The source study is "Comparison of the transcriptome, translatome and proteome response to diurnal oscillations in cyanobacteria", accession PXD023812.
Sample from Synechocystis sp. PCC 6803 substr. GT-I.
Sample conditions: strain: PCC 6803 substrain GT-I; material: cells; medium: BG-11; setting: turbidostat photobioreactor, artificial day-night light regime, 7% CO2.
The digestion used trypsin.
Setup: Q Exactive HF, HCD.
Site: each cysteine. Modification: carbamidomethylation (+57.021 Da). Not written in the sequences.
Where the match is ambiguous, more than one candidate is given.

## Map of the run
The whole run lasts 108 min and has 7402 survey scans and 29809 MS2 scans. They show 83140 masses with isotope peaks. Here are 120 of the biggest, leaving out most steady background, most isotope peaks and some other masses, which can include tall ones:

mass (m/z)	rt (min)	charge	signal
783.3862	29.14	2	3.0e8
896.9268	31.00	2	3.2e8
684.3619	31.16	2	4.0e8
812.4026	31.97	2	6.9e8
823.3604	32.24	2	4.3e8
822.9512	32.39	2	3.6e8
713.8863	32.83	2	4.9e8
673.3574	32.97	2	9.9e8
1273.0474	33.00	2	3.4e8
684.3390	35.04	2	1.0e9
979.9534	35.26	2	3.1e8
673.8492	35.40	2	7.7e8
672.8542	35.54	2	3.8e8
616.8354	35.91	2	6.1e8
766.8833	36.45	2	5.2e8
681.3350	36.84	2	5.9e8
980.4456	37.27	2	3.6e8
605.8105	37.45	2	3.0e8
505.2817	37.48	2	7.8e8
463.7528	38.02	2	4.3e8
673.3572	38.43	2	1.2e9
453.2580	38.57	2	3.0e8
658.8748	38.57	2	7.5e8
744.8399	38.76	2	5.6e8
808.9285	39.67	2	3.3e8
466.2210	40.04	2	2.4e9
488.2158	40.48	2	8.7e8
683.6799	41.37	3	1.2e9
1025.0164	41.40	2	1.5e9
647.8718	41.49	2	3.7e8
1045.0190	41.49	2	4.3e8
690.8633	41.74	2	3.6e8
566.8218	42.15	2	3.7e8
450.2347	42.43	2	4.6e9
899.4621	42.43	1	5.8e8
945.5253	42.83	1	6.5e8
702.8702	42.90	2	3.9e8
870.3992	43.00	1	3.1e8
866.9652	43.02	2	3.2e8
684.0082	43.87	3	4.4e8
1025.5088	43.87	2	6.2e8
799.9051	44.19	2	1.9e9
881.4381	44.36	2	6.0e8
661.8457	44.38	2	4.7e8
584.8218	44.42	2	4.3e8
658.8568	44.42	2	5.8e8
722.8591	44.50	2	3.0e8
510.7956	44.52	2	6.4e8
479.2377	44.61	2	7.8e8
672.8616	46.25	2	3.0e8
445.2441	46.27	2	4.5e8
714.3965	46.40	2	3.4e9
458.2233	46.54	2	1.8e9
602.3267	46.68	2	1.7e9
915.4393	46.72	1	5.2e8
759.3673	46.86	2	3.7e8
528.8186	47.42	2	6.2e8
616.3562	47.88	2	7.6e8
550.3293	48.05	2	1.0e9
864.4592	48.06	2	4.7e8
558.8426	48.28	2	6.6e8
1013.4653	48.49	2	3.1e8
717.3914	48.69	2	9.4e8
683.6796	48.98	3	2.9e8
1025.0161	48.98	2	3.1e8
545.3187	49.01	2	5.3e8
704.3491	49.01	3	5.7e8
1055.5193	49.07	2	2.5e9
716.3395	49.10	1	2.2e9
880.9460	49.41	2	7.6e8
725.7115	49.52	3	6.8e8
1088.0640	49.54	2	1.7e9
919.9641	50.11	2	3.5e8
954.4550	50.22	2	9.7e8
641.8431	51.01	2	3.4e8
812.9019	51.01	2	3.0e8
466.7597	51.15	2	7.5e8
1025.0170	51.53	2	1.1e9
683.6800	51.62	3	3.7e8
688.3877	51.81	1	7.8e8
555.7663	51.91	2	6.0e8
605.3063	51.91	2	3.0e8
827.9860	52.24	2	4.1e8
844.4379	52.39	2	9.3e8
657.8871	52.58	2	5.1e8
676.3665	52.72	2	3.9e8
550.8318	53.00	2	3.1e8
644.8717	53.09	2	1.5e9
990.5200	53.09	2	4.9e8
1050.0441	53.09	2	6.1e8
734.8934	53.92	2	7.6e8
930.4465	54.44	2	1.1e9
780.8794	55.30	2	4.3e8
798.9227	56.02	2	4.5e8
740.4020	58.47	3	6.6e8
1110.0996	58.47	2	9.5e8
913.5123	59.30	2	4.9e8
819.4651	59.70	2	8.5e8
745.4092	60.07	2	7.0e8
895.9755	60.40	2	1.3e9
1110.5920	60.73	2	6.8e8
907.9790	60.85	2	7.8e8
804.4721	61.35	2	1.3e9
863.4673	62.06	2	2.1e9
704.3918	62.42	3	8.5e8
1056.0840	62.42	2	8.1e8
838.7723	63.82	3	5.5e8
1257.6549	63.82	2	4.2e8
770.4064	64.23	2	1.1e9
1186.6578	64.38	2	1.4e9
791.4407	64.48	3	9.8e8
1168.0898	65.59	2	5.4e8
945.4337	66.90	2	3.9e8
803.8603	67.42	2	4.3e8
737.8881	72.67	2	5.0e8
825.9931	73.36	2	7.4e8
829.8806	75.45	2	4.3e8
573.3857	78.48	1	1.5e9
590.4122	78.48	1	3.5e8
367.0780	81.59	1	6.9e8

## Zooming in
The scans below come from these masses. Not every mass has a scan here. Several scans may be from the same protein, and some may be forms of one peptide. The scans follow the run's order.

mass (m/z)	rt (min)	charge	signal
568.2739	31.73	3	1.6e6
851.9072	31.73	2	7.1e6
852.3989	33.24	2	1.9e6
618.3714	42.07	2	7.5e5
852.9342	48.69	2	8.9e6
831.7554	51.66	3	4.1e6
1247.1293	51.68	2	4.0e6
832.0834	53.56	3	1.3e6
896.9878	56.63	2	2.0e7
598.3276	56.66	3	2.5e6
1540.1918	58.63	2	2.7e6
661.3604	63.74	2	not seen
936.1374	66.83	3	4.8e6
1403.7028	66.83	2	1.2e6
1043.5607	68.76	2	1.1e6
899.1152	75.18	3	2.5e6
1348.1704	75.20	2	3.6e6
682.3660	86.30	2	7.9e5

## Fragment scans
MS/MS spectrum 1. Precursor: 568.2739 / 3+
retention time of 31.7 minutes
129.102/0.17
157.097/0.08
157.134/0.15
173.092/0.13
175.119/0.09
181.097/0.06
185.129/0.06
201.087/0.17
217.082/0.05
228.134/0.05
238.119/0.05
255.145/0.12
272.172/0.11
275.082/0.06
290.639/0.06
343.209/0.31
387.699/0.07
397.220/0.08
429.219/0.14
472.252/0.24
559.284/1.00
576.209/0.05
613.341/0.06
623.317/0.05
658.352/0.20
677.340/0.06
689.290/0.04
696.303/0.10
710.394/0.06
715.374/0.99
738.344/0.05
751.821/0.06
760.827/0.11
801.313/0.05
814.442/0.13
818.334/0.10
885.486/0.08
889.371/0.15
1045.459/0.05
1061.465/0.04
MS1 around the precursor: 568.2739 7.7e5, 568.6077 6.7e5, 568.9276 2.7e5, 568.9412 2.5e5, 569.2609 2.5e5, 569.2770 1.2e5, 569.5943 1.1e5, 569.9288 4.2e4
Proposed sequence: AEINCTEAVGVSEAPR (confidence 0.99)
Identified fragments: 175.119 is y1; 272.172 is y2; 343.209 is y3; 472.252 is y4; 559.284 is y5; 658.352 is y6; 715.374 is y7; 814.442 is y8; 885.486 is y9; 201.087 is b2; 689.290 is b6; 818.334 is b7; 889.371 is b8; 1045.459 is b10; 255.145 is y2-NH3; 801.313 is b7-NH3; 173.092 is a2; 129.102 is int. VG-CO; 157.097 is int. VG; 217.082 is int. SE; 228.134 is int. IN; 275.082 is int. NC

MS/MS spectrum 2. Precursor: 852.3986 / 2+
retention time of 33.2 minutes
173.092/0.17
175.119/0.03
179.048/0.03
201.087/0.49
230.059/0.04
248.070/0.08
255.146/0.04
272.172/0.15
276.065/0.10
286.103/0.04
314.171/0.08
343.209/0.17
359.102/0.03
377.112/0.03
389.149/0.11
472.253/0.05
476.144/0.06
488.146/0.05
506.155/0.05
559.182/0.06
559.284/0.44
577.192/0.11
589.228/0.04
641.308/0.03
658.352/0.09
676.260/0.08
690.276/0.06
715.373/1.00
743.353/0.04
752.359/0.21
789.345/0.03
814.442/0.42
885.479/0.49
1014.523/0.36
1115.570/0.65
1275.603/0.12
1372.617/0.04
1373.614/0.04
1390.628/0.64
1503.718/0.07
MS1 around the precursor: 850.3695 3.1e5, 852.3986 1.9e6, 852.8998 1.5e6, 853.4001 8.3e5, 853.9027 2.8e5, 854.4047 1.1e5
Against scan 1, this peptide measures about 0.98 Da heavier. The peaks in common include scan 1's y2, y3, y4, y5, y6, y7, y8 and y9. Moved by the same mass: that scan's b6 to 690.276.
Proposed sequence: AEIN[Deamidated]CTEAVGVSEAPR (confidence 0.99)
Identified fragments: 175.119 is y1; 272.172 is y2; 343.209 is y3; 472.253 is y4; 559.284 is y5; 658.352 is y6; 715.373 is y7; 814.442 is y8; 885.479 is y9; 1014.523 is y10; 1115.570 is y11; 1275.603 is y12; 1390.628 is y13; 1503.718 is y14; 752.359 is y14++; 201.087 is b2; 314.171 is b3; 589.228 is b5; 690.276 is b6; 255.146 is y2-NH3; 1372.617 is y13-H2O; 743.353 is y14-H2O++; 173.092 is a2; 248.070 is int. N[Deamidated]C-CO; 276.065 is int. N[Deamidated]C; 359.102 is int. N[Deamidated]CT-H2O; 377.112 is int. N[Deamidated]CT; 389.149 is int. IN[Deamidated]C; 506.155 is int. N[Deamidated]CTE; 1373.614 is y13-H2O iso1

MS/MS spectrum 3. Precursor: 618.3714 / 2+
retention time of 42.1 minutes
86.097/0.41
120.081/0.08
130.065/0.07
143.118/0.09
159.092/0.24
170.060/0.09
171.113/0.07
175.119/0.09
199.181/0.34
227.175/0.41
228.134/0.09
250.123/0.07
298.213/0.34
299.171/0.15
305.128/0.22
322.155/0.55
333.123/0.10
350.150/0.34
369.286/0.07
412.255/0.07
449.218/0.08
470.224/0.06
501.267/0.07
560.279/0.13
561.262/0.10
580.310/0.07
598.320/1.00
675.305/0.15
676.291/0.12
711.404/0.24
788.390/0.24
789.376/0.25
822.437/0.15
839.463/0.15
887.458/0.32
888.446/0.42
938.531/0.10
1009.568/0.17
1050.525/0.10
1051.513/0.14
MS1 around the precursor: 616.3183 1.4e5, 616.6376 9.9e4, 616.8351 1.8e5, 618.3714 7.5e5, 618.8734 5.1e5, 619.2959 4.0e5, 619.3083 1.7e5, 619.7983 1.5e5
Proposed sequence: LLAVQIPPAGEK (confidence 0.99)
Identified fragments: 501.267 is y5; 598.320 is y6; 711.404 is y7; 839.463 is y8; 938.531 is y9; 1009.568 is y10; 227.175 is b2; 298.213 is b3; 580.310 is y6-H2O; 822.437 is y8-NH3; 199.181 is a2; 143.118 is int. AV-CO; 171.113 is int. AV; 228.134 is int. VQ; 299.171 is int. AVQ; 412.255 is int. LAVQ; 86.097 is imm L/I

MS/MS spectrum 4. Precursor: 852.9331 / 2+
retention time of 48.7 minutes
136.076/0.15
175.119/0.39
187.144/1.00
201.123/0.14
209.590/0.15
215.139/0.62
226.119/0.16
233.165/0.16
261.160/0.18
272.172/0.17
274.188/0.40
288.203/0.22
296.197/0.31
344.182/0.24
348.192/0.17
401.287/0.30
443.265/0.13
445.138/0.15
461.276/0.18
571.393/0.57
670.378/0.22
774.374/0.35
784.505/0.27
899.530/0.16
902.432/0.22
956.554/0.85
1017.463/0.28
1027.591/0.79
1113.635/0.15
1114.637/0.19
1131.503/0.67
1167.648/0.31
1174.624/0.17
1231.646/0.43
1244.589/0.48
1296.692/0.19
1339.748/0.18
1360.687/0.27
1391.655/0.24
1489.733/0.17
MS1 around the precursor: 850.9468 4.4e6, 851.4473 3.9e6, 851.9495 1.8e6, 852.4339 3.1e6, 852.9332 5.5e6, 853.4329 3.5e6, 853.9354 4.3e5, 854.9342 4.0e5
Proposed sequence: ISIFLNDQGNVDDVR (confidence 0.99)
Identified fragments: 175.119 is y1; 274.188 is y2; 774.374 is y7; 902.432 is y8; 1017.463 is y9; 1131.503 is y10; 1244.589 is y11; 1391.655 is y12; 201.123 is b2; 461.276 is b4; 296.197 is b3-H2O; 443.265 is b4-H2O; 348.192 is int. SIF
Looks chimeric with: TLEEGM[Oxidation]AGDNVGLLLR [z=2] - 215.139 is b2; 288.203 is y2; 344.182 is b3; 401.287 is y3; 571.393 is y5; 784.505 is y7; 899.530 is y8; 956.554 is y9; 1027.591 is y10; 1174.624 is y11; 1231.646 is y12; 1360.687 is y13; 1489.733 is y14

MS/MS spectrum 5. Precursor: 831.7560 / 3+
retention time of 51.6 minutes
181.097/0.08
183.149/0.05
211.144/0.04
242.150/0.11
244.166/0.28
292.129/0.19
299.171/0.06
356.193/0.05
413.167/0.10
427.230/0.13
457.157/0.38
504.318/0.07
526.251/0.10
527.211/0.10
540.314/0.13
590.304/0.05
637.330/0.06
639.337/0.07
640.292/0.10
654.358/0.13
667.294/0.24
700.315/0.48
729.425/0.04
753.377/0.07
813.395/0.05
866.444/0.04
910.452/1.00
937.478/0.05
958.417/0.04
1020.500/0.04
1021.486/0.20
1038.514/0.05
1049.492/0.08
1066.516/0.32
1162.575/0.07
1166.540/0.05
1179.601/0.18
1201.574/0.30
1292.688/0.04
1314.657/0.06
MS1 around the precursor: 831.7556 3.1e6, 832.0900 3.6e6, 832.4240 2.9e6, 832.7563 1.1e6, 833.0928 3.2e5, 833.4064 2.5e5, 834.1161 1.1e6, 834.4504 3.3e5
Proposed sequence: IQNAINPDAELIYQPLPEDDPK (confidence 0.99)
Identified fragments: 244.166 is y2; 700.315 is y6; 813.395 is y7; 910.452 is y8; 1038.514 is y9; 1201.574 is y10; 1314.657 is y11; 242.150 is b2; 356.193 is b3; 427.230 is b4; 540.314 is b5; 654.358 is b6; 866.444 is b8; 937.478 is b9; 1066.516 is b10; 1179.601 is b11; 1292.688 is b12; 1020.500 is y9-H2O; 1021.486 is y9-NH3; 637.330 is b6-NH3; 1049.492 is b10-NH3; 1162.575 is b11-NH3; 183.149 is int. PL-CO; 211.144 is int. PL; 292.129 is int. YQ; 299.171 is int. NAI; 413.167 is int. PDAE; 457.157 is int. PEDD; 526.251 is int. PDAEL; 639.337 is int. PDAELI; 667.294 is int. PLPEDD

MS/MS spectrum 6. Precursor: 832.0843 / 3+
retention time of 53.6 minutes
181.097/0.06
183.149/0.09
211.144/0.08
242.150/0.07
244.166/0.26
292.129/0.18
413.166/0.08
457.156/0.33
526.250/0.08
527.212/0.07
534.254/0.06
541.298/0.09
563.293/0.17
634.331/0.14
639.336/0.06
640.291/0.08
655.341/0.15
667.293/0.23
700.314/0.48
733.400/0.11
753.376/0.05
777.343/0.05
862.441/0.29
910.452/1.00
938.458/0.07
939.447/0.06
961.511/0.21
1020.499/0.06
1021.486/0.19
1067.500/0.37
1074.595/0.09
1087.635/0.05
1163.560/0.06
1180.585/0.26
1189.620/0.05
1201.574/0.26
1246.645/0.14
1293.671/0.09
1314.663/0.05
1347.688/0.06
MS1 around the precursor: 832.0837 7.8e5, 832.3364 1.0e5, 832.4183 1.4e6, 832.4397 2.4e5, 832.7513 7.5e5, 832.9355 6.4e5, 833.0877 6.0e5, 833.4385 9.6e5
Against scan 5, this peptide measures about 0.98 Da heavier. Recurring here: that scan's b2, y2, y6, y8, y10 and y11. Shifted by that mass: that scan's b5 to 541.298, b6 to 655.341, b9 to 938.458, b10 to 1067.500, b11 to 1180.585.
Proposed sequence: IQN[Deamidated]AINPDAELIYQPLPEDDPK (confidence 0.80) / IQNAIN[Deamidated]PDAELIYQPLPEDDPK (confidence 0.05) / something unlisted (confidence 0.15)
These differ only in where the modification sits.
Identified fragments for the leading candidate: 244.166 is y2; 700.314 is y6; 910.452 is y8; 1201.574 is y10; 1314.663 is y11; 242.150 is b2; 541.298 is b5; 655.341 is b6; 938.458 is b9; 1067.500 is b10; 1180.585 is b11; 1293.671 is b12; 1020.499 is y9-H2O; 1021.486 is y9-NH3; 1163.560 is b11-NH3; 183.149 is int. PL-CO; 211.144 is int. PL; 292.129 is int. YQ; 413.166 is int. PDAE; 457.156 is int. PEDD; 526.250 is int. PDAEL; 639.336 is int. PDAELI; 667.293 is int. PLPEDD

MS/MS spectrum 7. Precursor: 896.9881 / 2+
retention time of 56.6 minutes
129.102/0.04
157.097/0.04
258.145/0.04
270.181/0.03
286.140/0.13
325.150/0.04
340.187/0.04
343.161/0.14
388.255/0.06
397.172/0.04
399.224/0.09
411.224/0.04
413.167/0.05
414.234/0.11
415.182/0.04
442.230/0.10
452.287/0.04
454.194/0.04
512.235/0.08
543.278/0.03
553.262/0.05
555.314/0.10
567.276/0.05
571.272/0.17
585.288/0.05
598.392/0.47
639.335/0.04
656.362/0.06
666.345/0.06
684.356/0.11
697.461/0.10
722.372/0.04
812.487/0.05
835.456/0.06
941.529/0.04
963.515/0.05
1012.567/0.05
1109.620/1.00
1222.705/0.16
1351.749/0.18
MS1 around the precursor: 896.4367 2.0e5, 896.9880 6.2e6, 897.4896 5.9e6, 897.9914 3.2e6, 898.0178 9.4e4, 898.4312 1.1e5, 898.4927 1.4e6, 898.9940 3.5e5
Proposed sequence: GDLGVELPAEDVPILQK (confidence 0.99)
Identified fragments: 388.255 is y3; 598.392 is y5; 697.461 is y6; 812.487 is y7; 941.529 is y8; 1012.567 is y9; 1109.620 is y10; 555.314 is y10++; 1222.705 is y11; 1351.749 is y12; 286.140 is b3; 343.161 is b4; 442.230 is b5; 571.272 is b6; 684.356 is b7; 129.102 is y1-H2O; 325.150 is b4-H2O; 553.262 is b6-H2O; 666.345 is b7-H2O; 258.145 is a3; 414.234 is a5; 543.278 is a6; 656.362 is a7; 157.097 is int. GV; 270.181 is int. LGV; 340.187 is int. ELP; 399.224 is int. LGVE; 411.224 is int. ELPA; 413.167 is int. PAED; 415.182 is int. AEDV; 452.287 is int. PILQ; 512.235 is int. PAEDV

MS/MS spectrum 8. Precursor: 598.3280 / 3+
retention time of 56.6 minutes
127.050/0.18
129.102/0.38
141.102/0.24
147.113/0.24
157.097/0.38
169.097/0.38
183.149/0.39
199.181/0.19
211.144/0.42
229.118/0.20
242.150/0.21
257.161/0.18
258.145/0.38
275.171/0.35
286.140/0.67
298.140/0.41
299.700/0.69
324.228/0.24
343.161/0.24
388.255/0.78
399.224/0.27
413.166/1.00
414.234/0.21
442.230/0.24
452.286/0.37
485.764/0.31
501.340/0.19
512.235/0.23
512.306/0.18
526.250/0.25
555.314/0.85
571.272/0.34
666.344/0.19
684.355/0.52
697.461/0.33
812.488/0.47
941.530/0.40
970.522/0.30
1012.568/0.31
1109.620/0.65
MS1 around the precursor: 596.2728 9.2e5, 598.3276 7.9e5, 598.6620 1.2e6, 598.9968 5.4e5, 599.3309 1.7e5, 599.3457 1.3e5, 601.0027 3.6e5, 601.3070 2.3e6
The same neutral mass as scan 7, in a different charge state and at about the same time. Shared peaks include that scan's b7, y3, y6, y7, y8, y9, y10 and y10++.
Proposed sequence: GDLGVELPAEDVPILQK (confidence 0.99)
Identified fragments: 147.113 is y1; 275.171 is y2; 388.255 is y3; 501.340 is y4; 299.700 is y5++; 697.461 is y6; 812.488 is y7; 941.530 is y8; 1012.568 is y9; 1109.620 is y10; 555.314 is y10++; 286.140 is b3; 343.161 is b4; 442.230 is b5; 571.272 is b6; 684.355 is b7; 129.102 is y1-H2O; 257.161 is y2-H2O; 666.344 is b7-H2O; 258.145 is a3; 414.234 is a5; 141.102 is int. PA-CO; 157.097 is int. GV; 169.097 is int. PA; 183.149 is int. LP-CO; 211.144 is int. LP; 229.118 is int. DL; 242.150 is int. LQ; 298.140 is int. PAE; 324.228 is int. PIL; 399.224 is int. LGVE; 413.166 is int. PAED; 452.286 is int. PILQ; 512.235 is int. PAEDV

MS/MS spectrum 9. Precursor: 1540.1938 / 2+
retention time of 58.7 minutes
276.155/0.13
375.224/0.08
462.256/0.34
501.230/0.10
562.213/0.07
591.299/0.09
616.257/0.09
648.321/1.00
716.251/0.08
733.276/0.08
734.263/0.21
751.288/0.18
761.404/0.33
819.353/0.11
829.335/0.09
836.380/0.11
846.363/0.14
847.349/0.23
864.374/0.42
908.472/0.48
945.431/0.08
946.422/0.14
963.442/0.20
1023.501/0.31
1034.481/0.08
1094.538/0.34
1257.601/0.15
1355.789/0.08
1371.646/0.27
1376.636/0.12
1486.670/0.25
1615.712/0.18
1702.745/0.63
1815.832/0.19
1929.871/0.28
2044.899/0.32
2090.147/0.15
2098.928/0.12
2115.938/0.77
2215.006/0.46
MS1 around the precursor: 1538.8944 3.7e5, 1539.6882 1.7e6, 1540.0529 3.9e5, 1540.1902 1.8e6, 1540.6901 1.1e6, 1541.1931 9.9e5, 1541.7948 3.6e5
Proposed sequence: FTDSEGNIVADNLSEDNYADFIGESVEK via the M+1 peak (confidence 0.99)
Identified fragments: 276.155 is y2; 375.224 is y3; 462.256 is y4; 591.299 is y5; 648.321 is y6; 761.404 is y7; 908.472 is y8; 1023.501 is y9; 1094.538 is y10; 1257.601 is y11; 1371.646 is y12; 1486.670 is y13; 1615.712 is y14; 1702.745 is y15; 1815.832 is y16; 1929.871 is y17; 2044.899 is y18; 2115.938 is y19; 2215.006 is y20; 751.288 is b7; 864.374 is b8; 963.442 is b9; 1034.481 is b10; 1376.636 is b13; 562.213 is b5-H2O; 733.276 is b7-H2O; 734.263 is b7-NH3; 846.363 is b8-H2O; 847.349 is b8-NH3; 945.431 is b9-H2O; 946.422 is b9-NH3; 836.380 is a8

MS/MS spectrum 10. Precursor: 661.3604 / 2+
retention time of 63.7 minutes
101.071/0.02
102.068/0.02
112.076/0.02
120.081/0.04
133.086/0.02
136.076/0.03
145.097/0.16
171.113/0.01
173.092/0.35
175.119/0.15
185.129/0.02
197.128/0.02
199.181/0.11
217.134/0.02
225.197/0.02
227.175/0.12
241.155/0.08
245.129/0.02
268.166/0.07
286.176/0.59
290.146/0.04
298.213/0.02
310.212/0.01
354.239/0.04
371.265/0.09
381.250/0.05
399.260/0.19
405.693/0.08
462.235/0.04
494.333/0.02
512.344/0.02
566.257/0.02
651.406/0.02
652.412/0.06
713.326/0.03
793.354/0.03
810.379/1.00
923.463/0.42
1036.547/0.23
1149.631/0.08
Proposed sequence: TALILPFFEDR (confidence 0.99)
Identified fragments: 175.119 is y1; 290.146 is y2; 566.257 is y4; 713.326 is y5; 810.379 is y6; 405.693 is y6++; 923.463 is y7; 462.235 is y7++; 1036.547 is y8; 1149.631 is y9; 173.092 is b2; 286.176 is b3; 399.260 is b4; 512.344 is b5; 793.354 is y6-NH3; 268.166 is b3-H2O; 381.250 is b4-H2O; 494.333 is b5-H2O; 145.097 is a2; 371.265 is a4; 185.129 is int. AL; 199.181 is int. LI-CO; 217.134 is int. PF-CO; 227.175 is int. LI; 245.129 is int. PF; 298.213 is int. ALI; 120.081 is imm F

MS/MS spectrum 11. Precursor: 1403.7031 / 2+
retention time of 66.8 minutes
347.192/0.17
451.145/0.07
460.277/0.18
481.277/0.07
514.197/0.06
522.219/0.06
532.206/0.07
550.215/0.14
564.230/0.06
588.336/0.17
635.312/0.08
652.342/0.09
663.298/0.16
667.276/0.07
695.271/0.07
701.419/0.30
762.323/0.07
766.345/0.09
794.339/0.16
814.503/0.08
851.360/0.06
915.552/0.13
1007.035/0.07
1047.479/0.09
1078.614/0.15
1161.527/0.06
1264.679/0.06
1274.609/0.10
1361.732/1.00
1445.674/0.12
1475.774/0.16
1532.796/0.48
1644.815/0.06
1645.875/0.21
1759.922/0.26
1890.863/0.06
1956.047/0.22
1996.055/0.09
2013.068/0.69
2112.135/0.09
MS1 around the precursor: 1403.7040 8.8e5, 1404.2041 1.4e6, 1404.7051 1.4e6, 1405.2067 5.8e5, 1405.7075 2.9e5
Proposed sequence: LMN[Deamidated]GDYVGPVNLGNPGEYTILQLAEK (confidence 0.90)
Identified fragments: 347.192 is y3; 460.277 is y4; 588.336 is y5; 701.419 is y6; 814.503 is y7; 915.552 is y8; 1078.614 is y9; 1264.679 is y11; 1361.732 is y12; 1475.774 is y13; 1532.796 is y14; 1645.875 is y15; 1759.922 is y16; 1956.047 is y18; 2013.068 is y19; 1007.035 is y19++; 2112.135 is y20; 532.206 is b5; 695.271 is b6; 794.339 is b7; 851.360 is b8; 1047.479 is b10; 1161.527 is b11; 1274.609 is b12; 1445.674 is b14; 1996.055 is y19-NH3; 514.197 is b5-H2O; 667.276 is a6; 766.345 is a7; 451.145 is int. N[Deamidated]GDY; 481.277 is int. PVNLG

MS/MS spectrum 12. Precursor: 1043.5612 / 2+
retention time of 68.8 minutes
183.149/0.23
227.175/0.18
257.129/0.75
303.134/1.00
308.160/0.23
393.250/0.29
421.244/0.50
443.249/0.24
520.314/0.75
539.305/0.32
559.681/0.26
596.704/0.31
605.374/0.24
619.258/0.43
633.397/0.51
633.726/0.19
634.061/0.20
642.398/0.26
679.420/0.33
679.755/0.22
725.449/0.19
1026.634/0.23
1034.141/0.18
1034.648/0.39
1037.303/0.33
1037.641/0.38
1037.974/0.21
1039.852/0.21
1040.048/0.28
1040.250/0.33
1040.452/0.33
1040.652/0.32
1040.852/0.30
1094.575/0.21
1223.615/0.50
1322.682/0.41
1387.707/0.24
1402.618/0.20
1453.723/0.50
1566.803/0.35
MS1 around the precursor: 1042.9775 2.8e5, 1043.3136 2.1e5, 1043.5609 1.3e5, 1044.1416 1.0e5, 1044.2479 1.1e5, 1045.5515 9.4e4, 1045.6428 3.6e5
Proposed sequence: [Gln->pyro-Glu]-QVPIVLMVENDNLVHNIR (confidence 0.90)
Identified fragments: 539.305 is y4; 1094.575 is y9; 1223.615 is y10; 1322.682 is y11; 1453.723 is y12; 1566.803 is y13; 308.160 is b3; 421.244 is b4; 520.314 is b5; 633.397 is b6; 393.250 is a4

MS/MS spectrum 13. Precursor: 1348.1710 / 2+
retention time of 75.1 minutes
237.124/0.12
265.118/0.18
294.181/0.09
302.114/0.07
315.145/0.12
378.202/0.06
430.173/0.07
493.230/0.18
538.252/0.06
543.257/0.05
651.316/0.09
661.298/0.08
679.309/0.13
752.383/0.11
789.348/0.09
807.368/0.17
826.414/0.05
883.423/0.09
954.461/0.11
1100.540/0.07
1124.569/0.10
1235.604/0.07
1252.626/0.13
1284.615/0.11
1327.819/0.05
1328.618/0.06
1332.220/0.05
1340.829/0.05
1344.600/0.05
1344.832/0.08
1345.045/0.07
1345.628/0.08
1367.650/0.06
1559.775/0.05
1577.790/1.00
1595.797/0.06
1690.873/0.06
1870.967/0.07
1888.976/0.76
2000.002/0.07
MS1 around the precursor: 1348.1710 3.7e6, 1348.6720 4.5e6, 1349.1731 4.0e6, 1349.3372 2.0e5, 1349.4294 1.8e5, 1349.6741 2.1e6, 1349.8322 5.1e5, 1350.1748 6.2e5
Proposed sequence: TYLDWQPTIPLDQGLAMTIEDFK (confidence 0.99)
Identified fragments: 294.181 is y2; 538.252 is y4; 752.383 is y6; 883.423 is y7; 954.461 is y8; 1124.569 is y10; 1252.626 is y11; 1367.650 is y12; 1577.790 is y14; 1690.873 is y15; 1888.976 is y17; 265.118 is b2; 378.202 is b3; 493.230 is b4; 679.309 is b5; 807.368 is b6; 1235.604 is y11-NH3; 1559.775 is y14-H2O; 1870.967 is y17-H2O; 2000.002 is y18-NH3; 661.298 is b5-H2O; 1100.540 is b9-H2O; 237.124 is a2; 651.316 is a5; 302.114 is int. DW; 315.145 is int. WQ; 430.173 is int. DWQ; 543.257 is int. LDWQ

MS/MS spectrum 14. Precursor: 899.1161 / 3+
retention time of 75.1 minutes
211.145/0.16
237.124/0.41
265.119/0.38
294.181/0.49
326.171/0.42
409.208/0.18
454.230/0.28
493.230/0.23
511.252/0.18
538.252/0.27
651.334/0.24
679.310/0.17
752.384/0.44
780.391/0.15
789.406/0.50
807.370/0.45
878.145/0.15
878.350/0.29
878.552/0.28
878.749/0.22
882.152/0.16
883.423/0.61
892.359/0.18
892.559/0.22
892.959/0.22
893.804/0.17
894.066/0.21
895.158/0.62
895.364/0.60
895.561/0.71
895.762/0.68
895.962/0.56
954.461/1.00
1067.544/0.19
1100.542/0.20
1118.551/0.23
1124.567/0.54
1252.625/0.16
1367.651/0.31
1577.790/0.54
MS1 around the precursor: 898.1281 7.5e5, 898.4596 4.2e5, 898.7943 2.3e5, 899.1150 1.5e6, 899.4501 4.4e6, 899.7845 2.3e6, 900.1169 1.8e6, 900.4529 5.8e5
Same neutral mass as scan 13, in a different charge state and at about the same time. Recurring here: that scan's y4, y6, y7, y8, y10, y11, y12 and y14.
Proposed sequence: TYLDWQPTIPLDQGLAMTIEDFK (confidence 0.99)
Identified fragments: 294.181 is y2; 409.208 is y3; 538.252 is y4; 651.334 is y5; 326.171 is y5++; 752.384 is y6; 883.423 is y7; 954.461 is y8; 1067.544 is y9; 1124.567 is y10; 1252.625 is y11; 1367.651 is y12; 1577.790 is y14; 789.406 is y14++; 265.119 is b2; 493.230 is b4; 679.310 is b5; 807.370 is b6; 1118.551 is b9; 780.391 is y14-H2O++; 1100.542 is b9-H2O; 237.124 is a2; 211.145 is int. IP; 454.230 is int. PLDQ; 511.252 is int. PLDQG

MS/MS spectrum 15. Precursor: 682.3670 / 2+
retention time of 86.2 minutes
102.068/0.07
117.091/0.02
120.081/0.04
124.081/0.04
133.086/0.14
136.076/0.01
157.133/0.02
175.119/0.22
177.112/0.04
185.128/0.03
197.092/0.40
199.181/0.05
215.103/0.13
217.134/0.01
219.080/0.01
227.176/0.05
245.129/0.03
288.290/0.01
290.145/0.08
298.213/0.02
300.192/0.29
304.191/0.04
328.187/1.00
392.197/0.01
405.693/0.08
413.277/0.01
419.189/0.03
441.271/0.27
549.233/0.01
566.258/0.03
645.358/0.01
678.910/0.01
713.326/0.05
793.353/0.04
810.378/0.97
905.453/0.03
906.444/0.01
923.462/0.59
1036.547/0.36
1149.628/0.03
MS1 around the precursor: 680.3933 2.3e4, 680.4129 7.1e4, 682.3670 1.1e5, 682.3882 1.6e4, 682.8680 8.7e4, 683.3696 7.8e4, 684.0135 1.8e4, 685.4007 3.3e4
Compared with scan 10, the neutral mass is about 42.01 Da heavier. Shared peaks include that scan's y2, y4, y5, y6, y6++, y7, y8 and y9. Shifted by that mass: that scan's b2 to 215.103, b3 to 328.187, b4 to 441.271.
Proposed sequence: [Acetyl]-TALILPFFEDR (confidence 0.99)
Identified fragments: 175.119 is y1; 290.145 is y2; 419.189 is y3; 566.258 is y4; 713.326 is y5; 810.378 is y6; 405.693 is y6++; 923.462 is y7; 1036.547 is y8; 1149.628 is y9; 215.103 is b2; 328.187 is b3; 441.271 is b4; 549.233 is y4-NH3; 793.353 is y6-NH3; 905.453 is y7-H2O; 197.092 is b2-H2O; 300.192 is a3; 413.277 is a4; 157.133 is int. AL-CO; 185.128 is int. AL; 199.181 is int. LI-CO; 217.134 is int. PF-CO; 227.176 is int. LI; 245.129 is int. PF; 298.213 is int. ALI; 392.197 is int. PFF; 120.081 is imm F

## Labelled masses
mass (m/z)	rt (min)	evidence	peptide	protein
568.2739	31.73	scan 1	AEINCTEAVGVSEAPR	hoxH
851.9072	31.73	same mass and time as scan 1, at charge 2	AEINCTEAVGVSEAPR	hoxH
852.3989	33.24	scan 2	AEIN[Deamidated]CTEAVGVSEAPR	hoxH
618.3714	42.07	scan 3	LLAVQIPPAGEK	hoxH
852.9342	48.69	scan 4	ISIFLNDQGNVDDVR	hoxH
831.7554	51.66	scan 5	IQNAINPDAELIYQPLPEDDPK	rfbB
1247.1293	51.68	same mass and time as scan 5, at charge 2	IQNAINPDAELIYQPLPEDDPK	rfbB
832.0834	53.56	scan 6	IQN[Deamidated]AINPDAELIYQPLPEDDPK (site uncertain)	rfbB
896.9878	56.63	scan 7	GDLGVELPAEDVPILQK	pyk2
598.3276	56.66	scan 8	GDLGVELPAEDVPILQK	pyk2
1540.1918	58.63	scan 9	FTDSEGNIVADNLSEDNYADFIGESVEK via the M+1 peak	hoxH
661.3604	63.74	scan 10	TALILPFFEDR	PatA subfamily (P72972)
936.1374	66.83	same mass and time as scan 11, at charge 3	LMN[Deamidated]GDYVGPVNLGNPGEYTILQLAEK	rfbB
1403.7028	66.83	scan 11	LMN[Deamidated]GDYVGPVNLGNPGEYTILQLAEK	rfbB
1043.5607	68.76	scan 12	[Gln->pyro-Glu]-QVPIVLMVENDNLVHNIR	PatA subfamily (P72972)
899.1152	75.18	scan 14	TYLDWQPTIPLDQGLAMTIEDFK	rfbB
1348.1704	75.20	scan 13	TYLDWQPTIPLDQGLAMTIEDFK	rfbB
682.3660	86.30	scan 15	[Acetyl]-TALILPFFEDR	PatA subfamily (P72972)

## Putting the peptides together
- Scans 1, 2, 3, 4 and 9: 4 peptides of Hydrogenase large subunit (hoxH, P74018). These scans cover residues 19-33, 80-91, 243-270 and 362-377 of its 474 residues.
- Scans 5, 6, 11, 13 and 14: 3 peptides of UDP-glucuronate decarboxylase (rfbB, P74036). These scans cover residues 243-290 and 301-323 of its 328 residues.
- Scans 10, 12 and 15: 2 peptides of PatA subfamily (slr1594, P72972). These scans cover residues 2-12 and 345-362 of its 395 residues.